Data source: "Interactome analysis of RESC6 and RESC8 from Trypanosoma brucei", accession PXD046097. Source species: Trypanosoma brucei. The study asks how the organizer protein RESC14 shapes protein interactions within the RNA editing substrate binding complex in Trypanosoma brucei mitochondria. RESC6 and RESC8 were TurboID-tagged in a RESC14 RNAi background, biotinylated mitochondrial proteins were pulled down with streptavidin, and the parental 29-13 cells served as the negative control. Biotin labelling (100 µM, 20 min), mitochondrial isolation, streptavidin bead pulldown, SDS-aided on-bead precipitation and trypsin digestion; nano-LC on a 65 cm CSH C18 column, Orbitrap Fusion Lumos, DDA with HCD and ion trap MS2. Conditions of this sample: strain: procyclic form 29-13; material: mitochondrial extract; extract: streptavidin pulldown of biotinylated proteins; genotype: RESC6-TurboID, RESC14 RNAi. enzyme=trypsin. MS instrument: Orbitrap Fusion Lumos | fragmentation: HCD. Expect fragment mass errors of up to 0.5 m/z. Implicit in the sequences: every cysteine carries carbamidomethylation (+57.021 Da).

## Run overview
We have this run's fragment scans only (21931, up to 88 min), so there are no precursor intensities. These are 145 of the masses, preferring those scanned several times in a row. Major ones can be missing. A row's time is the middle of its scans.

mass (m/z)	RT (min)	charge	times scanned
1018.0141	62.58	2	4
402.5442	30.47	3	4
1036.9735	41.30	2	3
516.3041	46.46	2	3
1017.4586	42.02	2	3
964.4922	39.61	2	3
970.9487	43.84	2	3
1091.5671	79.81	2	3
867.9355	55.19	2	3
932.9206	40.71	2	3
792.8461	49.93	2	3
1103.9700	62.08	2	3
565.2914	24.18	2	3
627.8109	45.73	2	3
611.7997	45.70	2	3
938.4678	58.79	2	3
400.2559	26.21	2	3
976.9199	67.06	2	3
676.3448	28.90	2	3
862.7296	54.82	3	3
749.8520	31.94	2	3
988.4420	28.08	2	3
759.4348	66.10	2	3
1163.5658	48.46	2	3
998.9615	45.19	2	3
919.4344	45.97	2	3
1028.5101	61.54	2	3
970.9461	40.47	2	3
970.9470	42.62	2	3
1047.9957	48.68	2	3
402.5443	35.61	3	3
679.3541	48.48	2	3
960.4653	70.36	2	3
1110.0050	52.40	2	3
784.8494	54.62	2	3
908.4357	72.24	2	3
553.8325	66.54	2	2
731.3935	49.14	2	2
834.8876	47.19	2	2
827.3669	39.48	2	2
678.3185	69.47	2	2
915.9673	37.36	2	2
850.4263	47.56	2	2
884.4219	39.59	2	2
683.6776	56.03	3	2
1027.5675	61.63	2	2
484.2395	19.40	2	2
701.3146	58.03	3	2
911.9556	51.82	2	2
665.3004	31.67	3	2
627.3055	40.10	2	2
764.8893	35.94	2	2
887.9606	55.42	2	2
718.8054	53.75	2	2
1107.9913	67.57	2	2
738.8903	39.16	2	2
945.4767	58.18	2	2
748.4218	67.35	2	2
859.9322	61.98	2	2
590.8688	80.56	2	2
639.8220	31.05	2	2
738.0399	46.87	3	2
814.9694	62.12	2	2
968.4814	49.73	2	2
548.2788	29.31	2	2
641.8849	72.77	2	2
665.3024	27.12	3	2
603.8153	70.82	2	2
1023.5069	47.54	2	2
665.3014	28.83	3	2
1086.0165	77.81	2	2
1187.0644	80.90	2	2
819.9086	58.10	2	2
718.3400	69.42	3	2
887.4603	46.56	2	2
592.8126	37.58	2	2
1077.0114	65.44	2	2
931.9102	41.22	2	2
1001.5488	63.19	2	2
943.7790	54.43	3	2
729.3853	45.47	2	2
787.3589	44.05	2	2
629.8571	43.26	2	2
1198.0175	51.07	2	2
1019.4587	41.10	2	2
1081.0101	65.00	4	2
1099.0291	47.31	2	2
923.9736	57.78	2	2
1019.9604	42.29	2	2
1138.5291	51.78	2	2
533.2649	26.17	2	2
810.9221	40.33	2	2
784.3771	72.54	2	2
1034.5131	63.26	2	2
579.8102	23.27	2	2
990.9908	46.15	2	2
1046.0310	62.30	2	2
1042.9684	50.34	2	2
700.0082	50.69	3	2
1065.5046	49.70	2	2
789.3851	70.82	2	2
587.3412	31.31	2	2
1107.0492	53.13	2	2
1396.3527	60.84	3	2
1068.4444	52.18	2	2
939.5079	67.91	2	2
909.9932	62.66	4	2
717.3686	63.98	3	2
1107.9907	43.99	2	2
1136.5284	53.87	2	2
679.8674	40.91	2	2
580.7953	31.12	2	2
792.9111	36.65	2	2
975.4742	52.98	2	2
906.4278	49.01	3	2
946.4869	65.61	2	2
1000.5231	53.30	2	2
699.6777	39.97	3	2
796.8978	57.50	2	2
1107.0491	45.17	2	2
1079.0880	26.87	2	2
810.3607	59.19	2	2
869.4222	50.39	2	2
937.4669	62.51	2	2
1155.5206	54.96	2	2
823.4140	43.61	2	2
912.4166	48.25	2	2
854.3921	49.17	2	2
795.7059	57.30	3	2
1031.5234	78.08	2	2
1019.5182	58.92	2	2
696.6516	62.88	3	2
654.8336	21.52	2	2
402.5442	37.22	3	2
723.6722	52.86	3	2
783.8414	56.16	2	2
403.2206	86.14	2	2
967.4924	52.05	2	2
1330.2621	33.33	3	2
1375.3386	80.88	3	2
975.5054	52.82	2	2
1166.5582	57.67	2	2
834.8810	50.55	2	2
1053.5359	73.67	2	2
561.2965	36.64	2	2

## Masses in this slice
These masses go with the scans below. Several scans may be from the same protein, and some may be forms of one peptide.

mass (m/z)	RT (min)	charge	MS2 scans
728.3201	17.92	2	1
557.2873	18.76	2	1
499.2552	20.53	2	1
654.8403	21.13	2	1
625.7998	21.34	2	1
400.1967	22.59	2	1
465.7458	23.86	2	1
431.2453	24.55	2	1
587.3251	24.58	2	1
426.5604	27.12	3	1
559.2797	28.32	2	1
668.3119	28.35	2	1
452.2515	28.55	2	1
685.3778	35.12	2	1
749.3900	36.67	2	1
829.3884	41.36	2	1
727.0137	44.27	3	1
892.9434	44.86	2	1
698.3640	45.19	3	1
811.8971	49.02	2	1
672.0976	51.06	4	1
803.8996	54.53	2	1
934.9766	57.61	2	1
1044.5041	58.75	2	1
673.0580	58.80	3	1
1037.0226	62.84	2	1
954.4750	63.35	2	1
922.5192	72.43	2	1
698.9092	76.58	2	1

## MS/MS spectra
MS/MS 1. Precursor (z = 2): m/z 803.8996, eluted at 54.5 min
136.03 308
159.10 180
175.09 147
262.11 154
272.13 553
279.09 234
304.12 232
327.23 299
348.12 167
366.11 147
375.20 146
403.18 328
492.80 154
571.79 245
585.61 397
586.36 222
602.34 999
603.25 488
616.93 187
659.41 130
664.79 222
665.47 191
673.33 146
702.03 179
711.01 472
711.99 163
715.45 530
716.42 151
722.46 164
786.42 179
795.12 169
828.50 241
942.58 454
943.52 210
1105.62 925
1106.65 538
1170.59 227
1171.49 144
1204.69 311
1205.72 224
Assignment: VDGMVYNLLPNSER
Estimated probability: 99%
Source protein: Uncharacterized protein (30M24.380, Q586P5)
Identified fragments: Y immonium 136.03, y1 175.09, b3 272.13, y2 304.12, a4 375.20, b4 403.18, y5 602.34, y5 iso1 603.25, y11-18(2+) 659.41, b6 665.47, y6 715.45, y6 iso1 716.42, p-18(2+) 795.12, y7 828.50, y8 942.58, y8 iso1 943.52, y9 1105.62, y9 iso1 1106.65, y10 1204.69, y10 iso1 1205.72

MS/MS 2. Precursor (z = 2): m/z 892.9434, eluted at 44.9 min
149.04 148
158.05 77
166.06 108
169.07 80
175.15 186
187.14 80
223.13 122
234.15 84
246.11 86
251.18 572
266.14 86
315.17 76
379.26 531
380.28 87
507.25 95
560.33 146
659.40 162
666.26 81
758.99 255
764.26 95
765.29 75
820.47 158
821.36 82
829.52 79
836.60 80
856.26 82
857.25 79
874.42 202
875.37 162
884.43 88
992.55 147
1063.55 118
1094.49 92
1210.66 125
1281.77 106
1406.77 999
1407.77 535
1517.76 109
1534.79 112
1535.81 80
Assignment: IHQPVFAGDLAEATCR
Estimated probability: 99%
Source protein: Uncharacterized protein (Tb09.244.2620, Q38CX2)
Identified fragments: y1-17 158.05, y1 175.15, a2 223.13, b2-17 234.15, b2 251.18, b3 379.26, b3 iso1 380.28, y4 507.25, y14-18(2+) 758.99, y7 820.47, y7 iso1 821.36, y15(2+) 836.60, y9 992.55, y10 1063.55, y11 1210.66, y13 1406.77, y13 iso1 1407.77, y14-17 1517.76, y14 1534.79, y14 iso1 1535.81

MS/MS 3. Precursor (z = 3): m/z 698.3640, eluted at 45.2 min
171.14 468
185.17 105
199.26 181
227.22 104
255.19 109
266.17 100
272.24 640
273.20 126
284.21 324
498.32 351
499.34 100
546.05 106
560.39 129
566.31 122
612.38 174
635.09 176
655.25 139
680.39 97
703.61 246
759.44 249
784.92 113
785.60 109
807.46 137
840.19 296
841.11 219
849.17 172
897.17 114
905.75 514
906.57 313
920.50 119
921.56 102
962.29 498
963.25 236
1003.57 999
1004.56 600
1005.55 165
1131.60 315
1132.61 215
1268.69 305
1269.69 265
Assignment: AVIIQYHHQPFFNPEPR
Estimated probability: 99%
Source protein: Uncharacterized protein (30M24.380, Q586P5)
Identified fragments: b2 171.14, y2-17 255.19, b3-18 266.17, y2 272.24, b3 284.21, y4 498.32, y4 iso1 499.34, b9(2+) 546.05, y9(2+) 566.31, y5 612.38, y10(2+) 635.09, y11(2+) 703.61, y6 759.44, y12(2+) 784.92, b7-18 807.46, y13-18(2+) 840.19, y13(2+) 849.17, y14(2+) 905.75, y15(2+) 962.29, y8 1003.57, y8 iso1 1004.56, y9 1131.60, y9 iso1 1132.61, y10 1268.69, y10 iso1 1269.69

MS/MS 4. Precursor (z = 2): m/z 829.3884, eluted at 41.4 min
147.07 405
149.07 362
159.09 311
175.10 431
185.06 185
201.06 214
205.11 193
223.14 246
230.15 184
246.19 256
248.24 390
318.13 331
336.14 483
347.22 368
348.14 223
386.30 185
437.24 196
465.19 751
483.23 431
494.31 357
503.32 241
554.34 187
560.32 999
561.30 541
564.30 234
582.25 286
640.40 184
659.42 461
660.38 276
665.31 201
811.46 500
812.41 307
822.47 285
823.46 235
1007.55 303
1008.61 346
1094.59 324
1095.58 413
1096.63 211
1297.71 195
Assignment: none found

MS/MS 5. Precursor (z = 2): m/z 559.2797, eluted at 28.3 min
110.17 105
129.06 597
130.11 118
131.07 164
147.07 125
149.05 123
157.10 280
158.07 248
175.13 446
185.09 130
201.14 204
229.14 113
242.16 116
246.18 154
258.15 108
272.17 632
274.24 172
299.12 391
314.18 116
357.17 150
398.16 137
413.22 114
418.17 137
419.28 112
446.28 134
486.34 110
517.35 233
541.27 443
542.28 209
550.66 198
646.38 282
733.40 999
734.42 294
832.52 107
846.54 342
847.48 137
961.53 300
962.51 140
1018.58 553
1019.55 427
Assignment: VGDLSENEVR
Estimated probability: 99%
Source protein: SET domain-containing protein (Tb10.70.3640, Q38BM6)
Identified fragments: a2 129.06, b2 157.10, y1 175.13, b3 272.17, y2 274.24, a4 357.17, y4 517.35, p-18(2+) 550.66, y5 646.38, y6 733.40, y6 iso1 734.42, y7 846.54, y7 iso1 847.48, y8 961.53, y8 iso1 962.51, y9 1018.58, y9 iso1 1019.55

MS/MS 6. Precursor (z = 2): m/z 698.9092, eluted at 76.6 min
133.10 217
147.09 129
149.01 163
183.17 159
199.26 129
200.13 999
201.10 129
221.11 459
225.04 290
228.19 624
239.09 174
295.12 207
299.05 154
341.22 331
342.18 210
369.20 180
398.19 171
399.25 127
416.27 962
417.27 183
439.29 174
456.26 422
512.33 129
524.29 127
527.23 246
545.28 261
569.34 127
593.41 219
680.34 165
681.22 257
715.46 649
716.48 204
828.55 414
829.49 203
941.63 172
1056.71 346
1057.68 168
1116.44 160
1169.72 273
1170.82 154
Assignment: NLLDILGLEPTAK
Estimated probability: 99%
Source protein: Uncharacterized protein (Tb06.28P18.470, Q585P4)
Identified fragments: y1 147.09, a2 200.13, b2 228.19, b3 341.22, y4 416.27, y4 iso1 417.27, b4-17 439.29, b4 456.26, y5-18 527.23, y5 545.28, b5 569.34, y7 715.46, y7 iso1 716.48, y8 828.55, y8 iso1 829.49, y9 941.63, y10 1056.71, y10 iso1 1057.68, y11 1169.72, y11 iso1 1170.82

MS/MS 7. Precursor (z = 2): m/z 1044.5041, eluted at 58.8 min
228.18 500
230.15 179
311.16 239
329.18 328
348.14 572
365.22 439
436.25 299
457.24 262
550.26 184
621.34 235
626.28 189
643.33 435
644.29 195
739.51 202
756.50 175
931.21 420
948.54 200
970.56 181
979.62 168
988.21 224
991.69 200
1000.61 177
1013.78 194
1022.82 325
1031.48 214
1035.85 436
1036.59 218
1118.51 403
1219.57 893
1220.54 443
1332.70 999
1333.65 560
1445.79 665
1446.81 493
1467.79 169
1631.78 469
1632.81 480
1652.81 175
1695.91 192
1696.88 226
Assignment: no peptide assigned

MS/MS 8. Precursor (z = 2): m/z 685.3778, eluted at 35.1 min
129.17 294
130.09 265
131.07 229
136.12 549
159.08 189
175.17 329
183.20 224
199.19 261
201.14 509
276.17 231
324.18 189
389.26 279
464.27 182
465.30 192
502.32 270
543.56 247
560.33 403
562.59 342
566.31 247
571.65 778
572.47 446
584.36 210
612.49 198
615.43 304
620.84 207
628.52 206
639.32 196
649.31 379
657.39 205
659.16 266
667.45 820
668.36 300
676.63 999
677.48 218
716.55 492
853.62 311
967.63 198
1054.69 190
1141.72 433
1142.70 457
Assignment: EVSSNHTLLLTR
Estimated probability: 99%
Source protein: Uncharacterized protein (Tb10.389.1590, Q389C8)
Identified fragments: y1 175.17, a2 201.14, y2 276.17, y3 389.26, y4 502.32, y10(2+) 571.65, y5 615.43, y11(2+) 620.84, p-18(2+) 676.63, y6 716.55, y7 853.62, y8 967.63, y9 1054.69, y10 1141.72

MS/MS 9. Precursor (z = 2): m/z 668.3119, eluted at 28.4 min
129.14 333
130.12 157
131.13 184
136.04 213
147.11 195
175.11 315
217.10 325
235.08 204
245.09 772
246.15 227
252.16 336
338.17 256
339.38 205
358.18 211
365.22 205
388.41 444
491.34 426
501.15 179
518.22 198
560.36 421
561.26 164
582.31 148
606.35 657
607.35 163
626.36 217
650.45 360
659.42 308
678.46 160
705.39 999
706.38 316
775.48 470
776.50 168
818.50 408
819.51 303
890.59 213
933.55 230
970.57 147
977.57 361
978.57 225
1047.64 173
Assignment: SSNNDIVDATSGR
Estimated probability: 99%
Source protein: SET domain-containing protein (Tb10.70.3640, Q38BM6)
Identified fragments: a2 147.11, b2 or y1 175.11, y5 491.34, b5-17 501.15, b5 518.22, y6 606.35, y6 iso1 607.35, p-18(2+) 659.42, y7 705.39, y7 iso1 706.38, y8 818.50, y9 933.55, y10 1047.64

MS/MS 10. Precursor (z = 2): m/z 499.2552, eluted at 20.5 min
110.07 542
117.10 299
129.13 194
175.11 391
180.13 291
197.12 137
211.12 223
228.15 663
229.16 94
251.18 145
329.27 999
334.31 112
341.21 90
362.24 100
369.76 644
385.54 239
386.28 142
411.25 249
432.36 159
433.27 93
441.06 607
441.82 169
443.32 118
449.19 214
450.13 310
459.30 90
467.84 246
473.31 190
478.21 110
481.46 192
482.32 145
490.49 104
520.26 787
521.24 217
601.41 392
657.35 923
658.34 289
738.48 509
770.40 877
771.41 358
Assignment: VQLHANCR
Estimated probability: 99%
Source protein: CFA20 domain-containing protein (Tb10.70.5560, Q38C25)
Identified fragments: H immonium 110.07, y1 175.11, b2-17 211.12, b2 228.15, y5(2+) 329.27, b3 341.21, y3 449.19, b4 478.21, p-18(2+) 490.49, y4 520.26, y4 iso1 521.24, y5 657.35, y5 iso1 658.34, y6 770.40, y6 iso1 771.41

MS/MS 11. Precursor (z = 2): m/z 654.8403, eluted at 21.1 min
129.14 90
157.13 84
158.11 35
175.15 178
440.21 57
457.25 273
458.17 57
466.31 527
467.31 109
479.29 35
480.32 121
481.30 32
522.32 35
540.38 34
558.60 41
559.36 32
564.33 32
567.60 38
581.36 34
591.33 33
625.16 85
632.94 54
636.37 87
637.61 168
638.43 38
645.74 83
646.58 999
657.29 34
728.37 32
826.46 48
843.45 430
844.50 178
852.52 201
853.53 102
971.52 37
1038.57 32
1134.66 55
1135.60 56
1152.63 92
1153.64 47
Assignment: RNADTVADKYR
Estimated probability: 99%
Source protein: Uncharacterized protein (30M24.380, Q586P5)
Identified fragments: a1 129.14, y1-18 157.13, y1 175.15, b4-17 440.21, b4 457.25, b4 iso1 458.17, y3 466.31, y3 iso1 467.31, b5-18 540.38, y4-17 564.33, y4 581.36, p-18(2+) 645.74, b6 657.29, b7 728.37, b8-17 826.46, b8 843.45, b8 iso1 844.50, y7 852.52, y7 iso1 853.53, b9 971.52, y9 1038.57, y10-17 1135.60, y10 1152.63, y10 iso1 1153.64

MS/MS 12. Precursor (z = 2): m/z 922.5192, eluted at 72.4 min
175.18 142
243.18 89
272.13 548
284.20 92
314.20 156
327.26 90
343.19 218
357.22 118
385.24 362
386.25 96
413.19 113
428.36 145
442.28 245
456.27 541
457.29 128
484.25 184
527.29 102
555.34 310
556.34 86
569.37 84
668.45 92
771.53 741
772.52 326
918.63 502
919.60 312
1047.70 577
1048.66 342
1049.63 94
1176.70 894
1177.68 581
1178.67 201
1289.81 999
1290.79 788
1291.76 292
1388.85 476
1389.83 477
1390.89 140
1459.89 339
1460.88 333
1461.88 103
Assignment: AAEIAVLEEFPTATIIR
Estimated probability: 99%
Source protein: Uncharacterized protein (Tb09.244.2620, Q38CX2)
Identified fragments: y1 175.18, b3 272.13, a4 357.22, b4 385.24, b4 iso1 386.25, a5 428.36, b5 456.27, b5 iso1 457.29, a6 527.29, b6 555.34, b6 iso1 556.34, b7 668.45, y7 771.53, y7 iso1 772.52, y8 918.63, y8 iso1 919.60, y9 1047.70, y9 iso1 1048.66, y10 1176.70, y10 iso1 1177.68, y11 1289.81, y11 iso1 1290.79, y12 1388.85, y12 iso1 1389.83, y13 1459.89, y13 iso1 1460.88

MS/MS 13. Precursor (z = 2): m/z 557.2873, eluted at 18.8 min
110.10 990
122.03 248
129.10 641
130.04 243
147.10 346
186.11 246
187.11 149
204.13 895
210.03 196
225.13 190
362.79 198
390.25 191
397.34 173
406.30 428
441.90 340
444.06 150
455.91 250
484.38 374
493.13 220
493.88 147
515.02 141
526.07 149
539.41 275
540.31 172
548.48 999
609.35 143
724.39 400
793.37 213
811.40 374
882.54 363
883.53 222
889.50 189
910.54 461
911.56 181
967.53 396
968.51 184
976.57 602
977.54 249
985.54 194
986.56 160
Assignment: HSIRDDSVGK
Estimated probability: 99%
Source protein: Uncharacterized protein (Tb04.26G5.620, Q585I0)
Identified fragments: y1-18 129.10, y1 147.10, y2-18 186.11, y2 204.13, b2 225.13, b6(2+) 362.79, y4 390.25, b7(2+) 406.30, b8(2+) 455.91, b9(2+) 484.38, p-18(2+) 548.48, b5 609.35, b6 724.39, b7-18 793.37, b7 811.40, y8 889.50, b8 910.54, b8 iso1 911.56, b9 967.53, b9 iso1 968.51, y9 976.57, y9 iso1 977.54

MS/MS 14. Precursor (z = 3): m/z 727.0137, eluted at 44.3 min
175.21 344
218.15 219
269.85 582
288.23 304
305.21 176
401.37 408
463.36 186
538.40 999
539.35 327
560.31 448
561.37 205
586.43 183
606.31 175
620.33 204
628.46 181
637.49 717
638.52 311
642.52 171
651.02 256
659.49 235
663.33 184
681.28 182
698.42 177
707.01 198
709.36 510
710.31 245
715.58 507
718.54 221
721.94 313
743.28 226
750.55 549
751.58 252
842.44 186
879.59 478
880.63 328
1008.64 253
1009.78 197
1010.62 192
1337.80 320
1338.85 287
Assignment: CGSDADHVTNNEELVHILR
Estimated probability: 99%
Source protein: Uncharacterized protein (Tb10.389.1590, Q389C8)
Identified fragments: y1 175.21, b2 218.15, y4(2+) 269.85, y2 288.23, b3 305.21, y3 401.37, b9-18(2+) 463.36, y4 538.40, y4 iso1 539.35, b11(2+) 586.43, b6 606.31, y5 637.49, y5 iso1 638.52, b12(2+) 651.02, b13(2+) 715.58, b7 743.28, y6 750.55, y6 iso1 751.58, b8 842.44, y7 879.59, y8 1008.64, y8 iso1 1009.78, y11 1337.80, y11 iso1 1338.85

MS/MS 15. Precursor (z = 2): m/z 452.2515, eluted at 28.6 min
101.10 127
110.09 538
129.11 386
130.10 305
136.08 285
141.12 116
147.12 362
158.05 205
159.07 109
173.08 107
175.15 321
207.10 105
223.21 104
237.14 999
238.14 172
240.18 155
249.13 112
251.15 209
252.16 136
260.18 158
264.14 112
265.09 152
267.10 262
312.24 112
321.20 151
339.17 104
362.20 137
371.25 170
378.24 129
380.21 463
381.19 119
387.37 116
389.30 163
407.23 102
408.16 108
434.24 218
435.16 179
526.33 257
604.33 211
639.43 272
Assignment: TYLHELK
Estimated probability: 99%
Source protein: Uncharacterized protein (Tb04.26G5.620, Q585I0)
Identified fragments: H immonium 110.09, y1-18 129.11, Y immonium 136.08, y1 147.12, a2 237.14, y2 260.18, b2 265.09, y3-18 371.25, b3 378.24, y3 389.30, y4 526.33, y5 639.43

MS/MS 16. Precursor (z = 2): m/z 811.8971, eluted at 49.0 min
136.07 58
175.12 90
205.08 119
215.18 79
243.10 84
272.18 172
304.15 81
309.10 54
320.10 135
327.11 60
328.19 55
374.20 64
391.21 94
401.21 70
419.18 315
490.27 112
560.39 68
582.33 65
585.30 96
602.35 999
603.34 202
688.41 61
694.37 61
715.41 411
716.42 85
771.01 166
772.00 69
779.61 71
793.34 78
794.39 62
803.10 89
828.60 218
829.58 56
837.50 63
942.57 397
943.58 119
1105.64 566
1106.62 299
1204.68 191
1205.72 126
Compared with scan 1, the neutral mass is about 16.00 Da heavier. Shared peaks include scan 1's y1, y2, y5, y6, y7, y8, y9 and y10. Shifted by that mass: scan 1's b4 to 419.18.
Assignment: VDGM(ox)VYNLLPNSER
Estimated probability: 99%
Source protein: Uncharacterized protein (30M24.380, Q586P5)
Identified fragments: Y immonium 136.07, y1 175.12, b2 215.18, b3 272.18, y2 304.15, y3-17 374.20, y3 391.21, b4-18 401.21, b4 419.18, a5 490.27, y5-17 585.30, y5 602.35, y5 iso1 603.34, y6 715.41, y6 iso1 716.42, p-18(2+) 803.10, y7 828.60, y7 iso1 829.58, y8 942.57, y8 iso1 943.58, y9 1105.64, y9 iso1 1106.62, y10 1204.68, y10 iso1 1205.72

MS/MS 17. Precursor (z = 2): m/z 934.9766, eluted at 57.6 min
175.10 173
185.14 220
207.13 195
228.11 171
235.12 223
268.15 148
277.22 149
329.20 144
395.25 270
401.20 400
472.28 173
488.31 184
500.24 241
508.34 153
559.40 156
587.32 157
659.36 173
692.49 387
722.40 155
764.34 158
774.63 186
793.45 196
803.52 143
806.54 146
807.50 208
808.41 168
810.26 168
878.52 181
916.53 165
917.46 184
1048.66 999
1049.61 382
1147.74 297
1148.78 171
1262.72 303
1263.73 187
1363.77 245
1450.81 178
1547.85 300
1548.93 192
Assignment: AYSPSTDVIGADALIYGR
Estimated probability: 99%
Source protein: Gamma-butyrobetaine hydroxylase-like N-terminal domain-containing protein (Tb10.70.7530, Q38CH2)
Identified fragments: y1 175.10, a2 207.13, b2 235.12, y3 395.25, b4-18 401.20, b5-18 488.31, y4 508.34, y6 692.49, b7 722.40, y15(2+) 774.63, a8 793.45, b8-18 803.52, y7 807.50, y8 878.52, b9-18 916.53, y9-18 or b9-17 917.46, y10 1048.66, y10 iso1 1049.61, y11 1147.74, y11 iso1 1148.78, y12 1262.72, y12 iso1 1263.73, y13 1363.77, y14 1450.81, y15 1547.85, y15 iso1 1548.93

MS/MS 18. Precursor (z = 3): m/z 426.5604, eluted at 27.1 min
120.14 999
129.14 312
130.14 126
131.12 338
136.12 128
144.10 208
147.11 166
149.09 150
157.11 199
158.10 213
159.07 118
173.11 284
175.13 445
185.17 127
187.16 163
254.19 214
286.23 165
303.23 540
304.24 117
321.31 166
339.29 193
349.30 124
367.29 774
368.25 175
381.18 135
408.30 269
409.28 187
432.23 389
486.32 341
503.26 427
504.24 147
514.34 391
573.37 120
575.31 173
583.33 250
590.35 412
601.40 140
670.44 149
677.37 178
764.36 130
Assignment: RPIFSSSAEQR
Estimated probability: 99%
Source protein: Uncharacterized protein (30M24.380, Q586P5)
Identified fragments: F immonium 120.14, a1 129.14, y1-18 157.11, y1-17 158.10, y1 175.13, b2 254.19, y2 303.23, a3 or y6(2+) 339.29, b3-18 349.30, b3 367.29, b3 iso1 368.25, y3 432.23, a4 or y4-17 486.32, y4 503.26, y4 iso1 504.24, b4 514.34, b5-18 583.33, y5 590.35, b5 601.40, b6-18 670.44, y6 677.37, y7 764.36

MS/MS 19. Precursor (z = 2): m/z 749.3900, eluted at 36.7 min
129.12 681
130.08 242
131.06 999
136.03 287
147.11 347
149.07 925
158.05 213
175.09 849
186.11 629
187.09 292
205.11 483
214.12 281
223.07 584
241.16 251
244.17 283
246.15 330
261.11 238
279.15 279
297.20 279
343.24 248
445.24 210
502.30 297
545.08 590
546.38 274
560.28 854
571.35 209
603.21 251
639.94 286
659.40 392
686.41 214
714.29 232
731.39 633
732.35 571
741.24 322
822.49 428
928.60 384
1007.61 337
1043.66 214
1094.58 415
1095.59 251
Assignment: unidentified

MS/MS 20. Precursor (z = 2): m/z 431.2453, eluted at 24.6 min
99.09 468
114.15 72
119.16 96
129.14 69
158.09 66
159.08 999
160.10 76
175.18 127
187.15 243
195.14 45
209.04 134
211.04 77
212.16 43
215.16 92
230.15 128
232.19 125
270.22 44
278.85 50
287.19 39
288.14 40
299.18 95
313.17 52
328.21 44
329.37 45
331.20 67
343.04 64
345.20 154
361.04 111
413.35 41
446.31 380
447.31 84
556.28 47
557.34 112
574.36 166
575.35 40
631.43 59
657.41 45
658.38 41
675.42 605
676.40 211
Assignment: SVTQTIGR
Estimated probability: 99%
Source protein: Mitochondrial carrier protein, putative (Tb10.389.0690, Q388W2)
Identified fragments: y1-17 158.09, a2 159.08, y1 175.18, b2 187.15, y2-17 215.16, y2 232.19, b3-18 270.22, b3 288.14, y3-17 328.21, y3 345.20, y4 446.31, y4 iso1 447.31, y5-18 556.28, y5-17 557.34, y5 574.36, y5 iso1 575.35, y6-18 657.41, y6 675.42, y6 iso1 676.40

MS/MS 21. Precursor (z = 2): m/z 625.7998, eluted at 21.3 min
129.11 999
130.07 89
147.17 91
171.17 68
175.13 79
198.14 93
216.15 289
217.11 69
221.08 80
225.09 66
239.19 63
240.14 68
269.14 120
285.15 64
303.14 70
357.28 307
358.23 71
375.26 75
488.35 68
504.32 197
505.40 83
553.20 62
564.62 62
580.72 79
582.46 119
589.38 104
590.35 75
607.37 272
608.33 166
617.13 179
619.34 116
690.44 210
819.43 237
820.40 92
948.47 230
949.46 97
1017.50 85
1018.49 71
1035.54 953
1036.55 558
Assignment: SKSEEADELSR
Estimated probability: 99%
Source protein: SET domain-containing protein (Tb10.70.3640, Q38BM6)
Identified fragments: y1 175.13, b2-18 198.14, b2 216.15, b3-18 285.15, b3 303.14, y3-18 357.28, y3 375.26, y4 504.32, y4 iso1 505.40, y10(2+) 582.46, p-18(2+) 617.13, y5 619.34, y6 690.44, y7 819.43, y7 iso1 820.40, y8 948.47, y8 iso1 949.46, y9-18 1017.50, y9 1035.54, y9 iso1 1036.55

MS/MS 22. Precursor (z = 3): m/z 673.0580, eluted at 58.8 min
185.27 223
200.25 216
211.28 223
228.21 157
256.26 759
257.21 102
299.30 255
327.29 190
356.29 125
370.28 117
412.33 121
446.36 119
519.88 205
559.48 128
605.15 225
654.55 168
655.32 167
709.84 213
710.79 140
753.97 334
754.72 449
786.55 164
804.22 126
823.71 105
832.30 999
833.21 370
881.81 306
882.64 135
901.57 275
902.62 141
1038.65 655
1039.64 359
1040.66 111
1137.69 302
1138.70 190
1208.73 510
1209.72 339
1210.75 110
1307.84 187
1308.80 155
Assignment: AALVGVAQVAVHDQVLSALR
Estimated probability: 99%
Source protein: Mitochondrial carrier protein, putative (Tb10.389.0690, Q388W2)
Identified fragments: a3 228.21, b3 256.26, a4 327.29, b5 412.33, y4 446.36, y9(2+) 519.88, y5 559.48, y11(2+) 605.15, y12(2+) 654.55, y14(2+) 753.97, y7 786.55, y16(2+) 832.30, y17(2+) 881.81, y8 901.57, y8 iso1 902.62, y9 1038.65, y9 iso1 1039.64, y10 1137.69, y10 iso1 1138.70, y11 1208.73, y11 iso1 1209.72, y12 1307.84, y12 iso1 1308.80

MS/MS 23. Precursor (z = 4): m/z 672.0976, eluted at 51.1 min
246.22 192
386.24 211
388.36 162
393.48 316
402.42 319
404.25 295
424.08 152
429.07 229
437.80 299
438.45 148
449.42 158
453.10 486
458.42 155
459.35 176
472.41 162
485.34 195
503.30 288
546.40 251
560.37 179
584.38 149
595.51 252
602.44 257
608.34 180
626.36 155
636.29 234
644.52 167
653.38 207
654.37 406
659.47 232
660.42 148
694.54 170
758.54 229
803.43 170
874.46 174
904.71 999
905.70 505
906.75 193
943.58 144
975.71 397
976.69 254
Assignment: EHHVVSNASCTTNCLAPLVHVLVK
Estimated probability: 90%
Source protein: a variant or close relative of Glyceraldehyde-3-phosphate dehydrogenase, glycosomal (P22512)
Identified fragments: y2 246.22, b3-18 386.24, b7(2+) 402.42, b3 404.25, b8(2+) 437.80, y8(2+) 453.10, y4 458.42, b4-18 485.34, b4 503.30, b5-18 584.38, y5 595.51, b5 602.44, b12-18(2+) 653.38, y6 694.54, b7 803.43, b8 874.46, y8 904.71, y8 iso1 905.70, b9-18 943.58, y9 975.71, y9 iso1 976.69

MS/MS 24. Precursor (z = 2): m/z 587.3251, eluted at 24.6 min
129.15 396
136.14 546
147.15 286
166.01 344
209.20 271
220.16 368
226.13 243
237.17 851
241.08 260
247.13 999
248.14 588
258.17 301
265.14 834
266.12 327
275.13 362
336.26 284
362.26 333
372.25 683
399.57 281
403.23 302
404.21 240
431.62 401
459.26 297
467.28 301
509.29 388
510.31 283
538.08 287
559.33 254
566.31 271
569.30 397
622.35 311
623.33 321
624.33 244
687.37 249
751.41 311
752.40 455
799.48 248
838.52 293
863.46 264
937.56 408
Assignment: VHVTLHDPQK
Estimated probability: 99%
Source protein: SET domain-containing protein (Tb10.70.3640, Q38BM6)
Identified fragments: y1-18 129.15, y1 147.15, a2 209.20, b2 237.17, y2 275.13, b3 336.26, y3 372.25, y9(2+) 538.08, y5 624.33, b6 687.37, y7 838.52, y8 937.56

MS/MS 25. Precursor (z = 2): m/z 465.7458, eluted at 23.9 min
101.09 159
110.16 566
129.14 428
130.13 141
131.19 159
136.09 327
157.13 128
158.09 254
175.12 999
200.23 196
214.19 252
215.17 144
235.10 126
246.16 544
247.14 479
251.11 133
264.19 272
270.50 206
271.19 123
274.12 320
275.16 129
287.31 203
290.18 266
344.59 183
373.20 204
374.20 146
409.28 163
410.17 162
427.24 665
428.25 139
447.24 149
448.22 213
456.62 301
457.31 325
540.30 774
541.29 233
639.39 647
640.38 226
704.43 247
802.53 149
Assignment: QYVLHDR
Estimated probability: 99%
Source protein: SET domain-containing protein (Tb10.70.3640, Q38BM6)
Identified fragments: a1 101.09, H immonium 110.16, Y immonium 136.09, y1-18 157.13, y1-17 158.09, y1 175.12, a2 264.19, b2-18 274.12, y2 290.18, b3-18 373.20, y3-18 409.28, y3 427.24, y3 iso1 428.25, p-18(2+) 456.62, y4 540.30, y4 iso1 541.29, y5 639.39, y5 iso1 640.38, y6 802.53

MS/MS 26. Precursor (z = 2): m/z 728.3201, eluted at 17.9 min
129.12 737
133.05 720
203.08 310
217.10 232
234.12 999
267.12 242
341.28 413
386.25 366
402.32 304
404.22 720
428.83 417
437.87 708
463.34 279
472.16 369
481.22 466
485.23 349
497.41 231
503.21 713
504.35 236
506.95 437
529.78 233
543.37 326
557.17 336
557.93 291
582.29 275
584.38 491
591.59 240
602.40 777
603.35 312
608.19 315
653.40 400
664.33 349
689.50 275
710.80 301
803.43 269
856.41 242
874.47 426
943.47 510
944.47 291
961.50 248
Against scan 23, the neutral mass is about 1229.74 Da lighter. Recurring here: scan 23's b3, b4, b5, b7, b7(2+), b8 and b8(2+).
Assignment: EHHVVSNASCTTN
Estimated probability: 99%
Source protein: a variant or close relative of Glyceraldehyde-3-phosphate dehydrogenase, glycosomal (P22512)
Identified fragments: y1 133.05, y2-17 217.10, y2 234.12, b2 267.12, b3-18 386.25, b7(2+) 402.32, b3 404.22, b8(2+) 437.87, b9(2+) 481.22, b4-18 485.23, b4 503.21, b4 iso1 504.35, y5 582.29, b5-18 584.38, b5 602.40, b5 iso1 603.35, y6 653.40, b6 689.50, b7 803.43, b8-18 856.41, b8 874.47, b9-18 943.47, b9 961.50

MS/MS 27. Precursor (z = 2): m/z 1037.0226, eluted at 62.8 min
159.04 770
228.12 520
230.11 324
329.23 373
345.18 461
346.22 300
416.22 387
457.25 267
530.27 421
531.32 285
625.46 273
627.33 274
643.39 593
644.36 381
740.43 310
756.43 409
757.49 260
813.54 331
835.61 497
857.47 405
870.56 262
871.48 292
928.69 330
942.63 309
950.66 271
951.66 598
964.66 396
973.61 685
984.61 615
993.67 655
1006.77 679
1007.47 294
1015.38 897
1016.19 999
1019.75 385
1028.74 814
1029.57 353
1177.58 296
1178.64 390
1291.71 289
Assignment: unknown

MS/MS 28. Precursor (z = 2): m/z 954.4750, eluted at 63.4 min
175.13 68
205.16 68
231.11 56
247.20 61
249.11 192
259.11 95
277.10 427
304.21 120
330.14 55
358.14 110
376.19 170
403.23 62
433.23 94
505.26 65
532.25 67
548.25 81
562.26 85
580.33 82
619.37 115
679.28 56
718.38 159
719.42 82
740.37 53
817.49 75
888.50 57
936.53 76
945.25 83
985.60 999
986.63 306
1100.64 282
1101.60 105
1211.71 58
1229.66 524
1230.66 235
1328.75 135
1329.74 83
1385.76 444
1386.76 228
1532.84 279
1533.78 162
Assignment: EFVFGVEDPAVVSEVER
Estimated probability: 99%
Source protein: Uncharacterized protein (Tb10.70.1520, Q38B54)
Identified fragments: y1 175.13, a2 249.11, b2-18 259.11, b2 277.10, y2 304.21, b3-18 358.14, b3 376.19, y3 403.23, b4-18 505.26, y4 532.25, b5-18 562.26, b5 580.33, y5 619.37, b6 679.28, y6 718.38, y6 iso1 719.42, y7 817.49, y8 888.50, y9 985.60, y9 iso1 986.63, y10 1100.64, y10 iso1 1101.60, y11-18 1211.71, y11 1229.66, y11 iso1 1230.66, y12 1328.75, y12 iso1 1329.74, y13 1385.76, y13 iso1 1386.76, y14 1532.84, y14 iso1 1533.78

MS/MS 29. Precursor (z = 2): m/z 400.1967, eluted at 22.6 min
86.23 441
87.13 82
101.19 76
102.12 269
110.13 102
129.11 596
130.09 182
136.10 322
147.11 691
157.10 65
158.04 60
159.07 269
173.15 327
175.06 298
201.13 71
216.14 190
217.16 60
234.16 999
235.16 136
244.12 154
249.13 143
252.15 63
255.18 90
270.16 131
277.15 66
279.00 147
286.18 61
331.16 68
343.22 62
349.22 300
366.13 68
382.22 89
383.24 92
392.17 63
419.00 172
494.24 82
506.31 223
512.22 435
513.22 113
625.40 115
Assignment: SSIYDSK
Estimated probability: 99%
Source protein: Glyceraldehyde-3-phosphate dehydrogenase, glycosomal (P22512)
Identified fragments: L/I immonium 86.23, y1-18 129.11, Y immonium 136.10, y1 or a2 147.11, b2-18 157.10, b2 175.06, y2-18 216.14, y2 234.16, b3-18 270.16, y3-18 331.16, y3 349.22, y4-18 494.24, y4 512.22, y4 iso1 513.22, y5 625.40

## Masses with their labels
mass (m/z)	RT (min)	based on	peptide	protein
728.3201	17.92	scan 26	EHHVVSNASCTTN	a variant or close relative of Glyceraldehyde-3-phosphate dehydrogenase, glycosomal (P22512)
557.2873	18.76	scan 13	HSIRDDSVGK	Tb04.26G5.620
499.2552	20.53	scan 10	VQLHANCR	CFA20 domain-containing protein (Q38C25)
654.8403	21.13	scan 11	RNADTVADKYR	30M24.380
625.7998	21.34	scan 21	SKSEEADELSR	SET domain-containing protein (Q38BM6)
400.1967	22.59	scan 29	SSIYDSK	Glyceraldehyde-3-phosphate dehydrogenase, glycosomal (P22512)
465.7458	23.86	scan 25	QYVLHDR	SET domain-containing protein (Q38BM6)
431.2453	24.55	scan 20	SVTQTIGR	Mitochondrial carrier protein, putative (Q388W2)
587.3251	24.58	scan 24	VHVTLHDPQK	SET domain-containing protein (Q38BM6)
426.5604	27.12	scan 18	RPIFSSSAEQR	30M24.380
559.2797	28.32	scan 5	VGDLSENEVR	SET domain-containing protein (Q38BM6)
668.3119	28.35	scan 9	SSNNDIVDATSGR	SET domain-containing protein (Q38BM6)
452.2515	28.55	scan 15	TYLHELK	Tb04.26G5.620
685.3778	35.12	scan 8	EVSSNHTLLLTR	Uncharacterized protein (Q389C8)
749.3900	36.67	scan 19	unknown	-
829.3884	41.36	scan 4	unknown	-
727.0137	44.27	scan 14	CGSDADHVTNNEELVHILR	Uncharacterized protein (Q389C8)
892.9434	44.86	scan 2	IHQPVFAGDLAEATCR	Uncharacterized protein (Q38CX2)
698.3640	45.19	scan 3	AVIIQYHHQPFFNPEPR	30M24.380
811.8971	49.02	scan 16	VDGM(ox)VYNLLPNSER	30M24.380
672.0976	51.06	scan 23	EHHVVSNASCTTNCLAPLVHVLVK	a variant or close relative of Glyceraldehyde-3-phosphate dehydrogenase, glycosomal (P22512)
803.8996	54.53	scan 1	VDGMVYNLLPNSER	30M24.380
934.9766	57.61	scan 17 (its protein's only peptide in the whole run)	AYSPSTDVIGADALIYGR	Gamma-butyrobetaine hydroxylase-like N-terminal domain-containing protein (Q38CH2) (rests on one peptide)
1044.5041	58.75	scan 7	unknown	-
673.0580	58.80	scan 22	AALVGVAQVAVHDQVLSALR	Mitochondrial carrier protein, putative (Q388W2)
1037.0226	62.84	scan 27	unknown	-
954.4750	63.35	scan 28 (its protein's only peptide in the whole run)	EFVFGVEDPAVVSEVER	Uncharacterized protein (Q38B54) (rests on one peptide)
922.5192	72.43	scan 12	AAEIAVLEEFPTATIIR	Uncharacterized protein (Q38CX2)
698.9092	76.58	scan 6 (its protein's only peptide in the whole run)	NLLDILGLEPTAK	Tb06.28P18.470 (rests on one peptide)

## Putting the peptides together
- Scans 1, 3, 11, 16 and 18: 4 peptides of Uncharacterized protein (30M24.380, Q586P5). These scans cover residues 779-792, 882-892, 900-916 and 990-1000 of its 1181 residues.
- Scans 2 and 12: 2 peptides of Uncharacterized protein (Tb09.244.2620, Q38CX2). These scans cover residues 174-190 and 224-239 of its 373 residues.
- Scans 5, 9, 21, 24 and 25: 5 peptides of SET domain-containing protein (Tb10.70.3640, Q38BM6). These scans cover residues 77-97, 120-129, 474-486 and 554-560 of its 672 residues.
- Scans 8 and 14: 2 peptides of Uncharacterized protein (Tb10.389.1590, Q389C8). These scans cover residues 35-46 and 190-208 of its 451 residues.
- Scans 13 and 15: 2 peptides of Uncharacterized protein (Tb04.26G5.620, Q585I0). These scans cover residues 39-45 and 776-785 of its 838 residues.
- Scans 20 and 22: 2 peptides of Mitochondrial carrier protein, putative (Tb10.389.0690, Q388W2). These scans cover residues 170-189 and 246-253 of its 304 residues.
- Scans 23, 26 and 29: 3 peptides of Glyceraldehyde-3-phosphate dehydrogenase, glycosomal (P22512) or of its close relatives.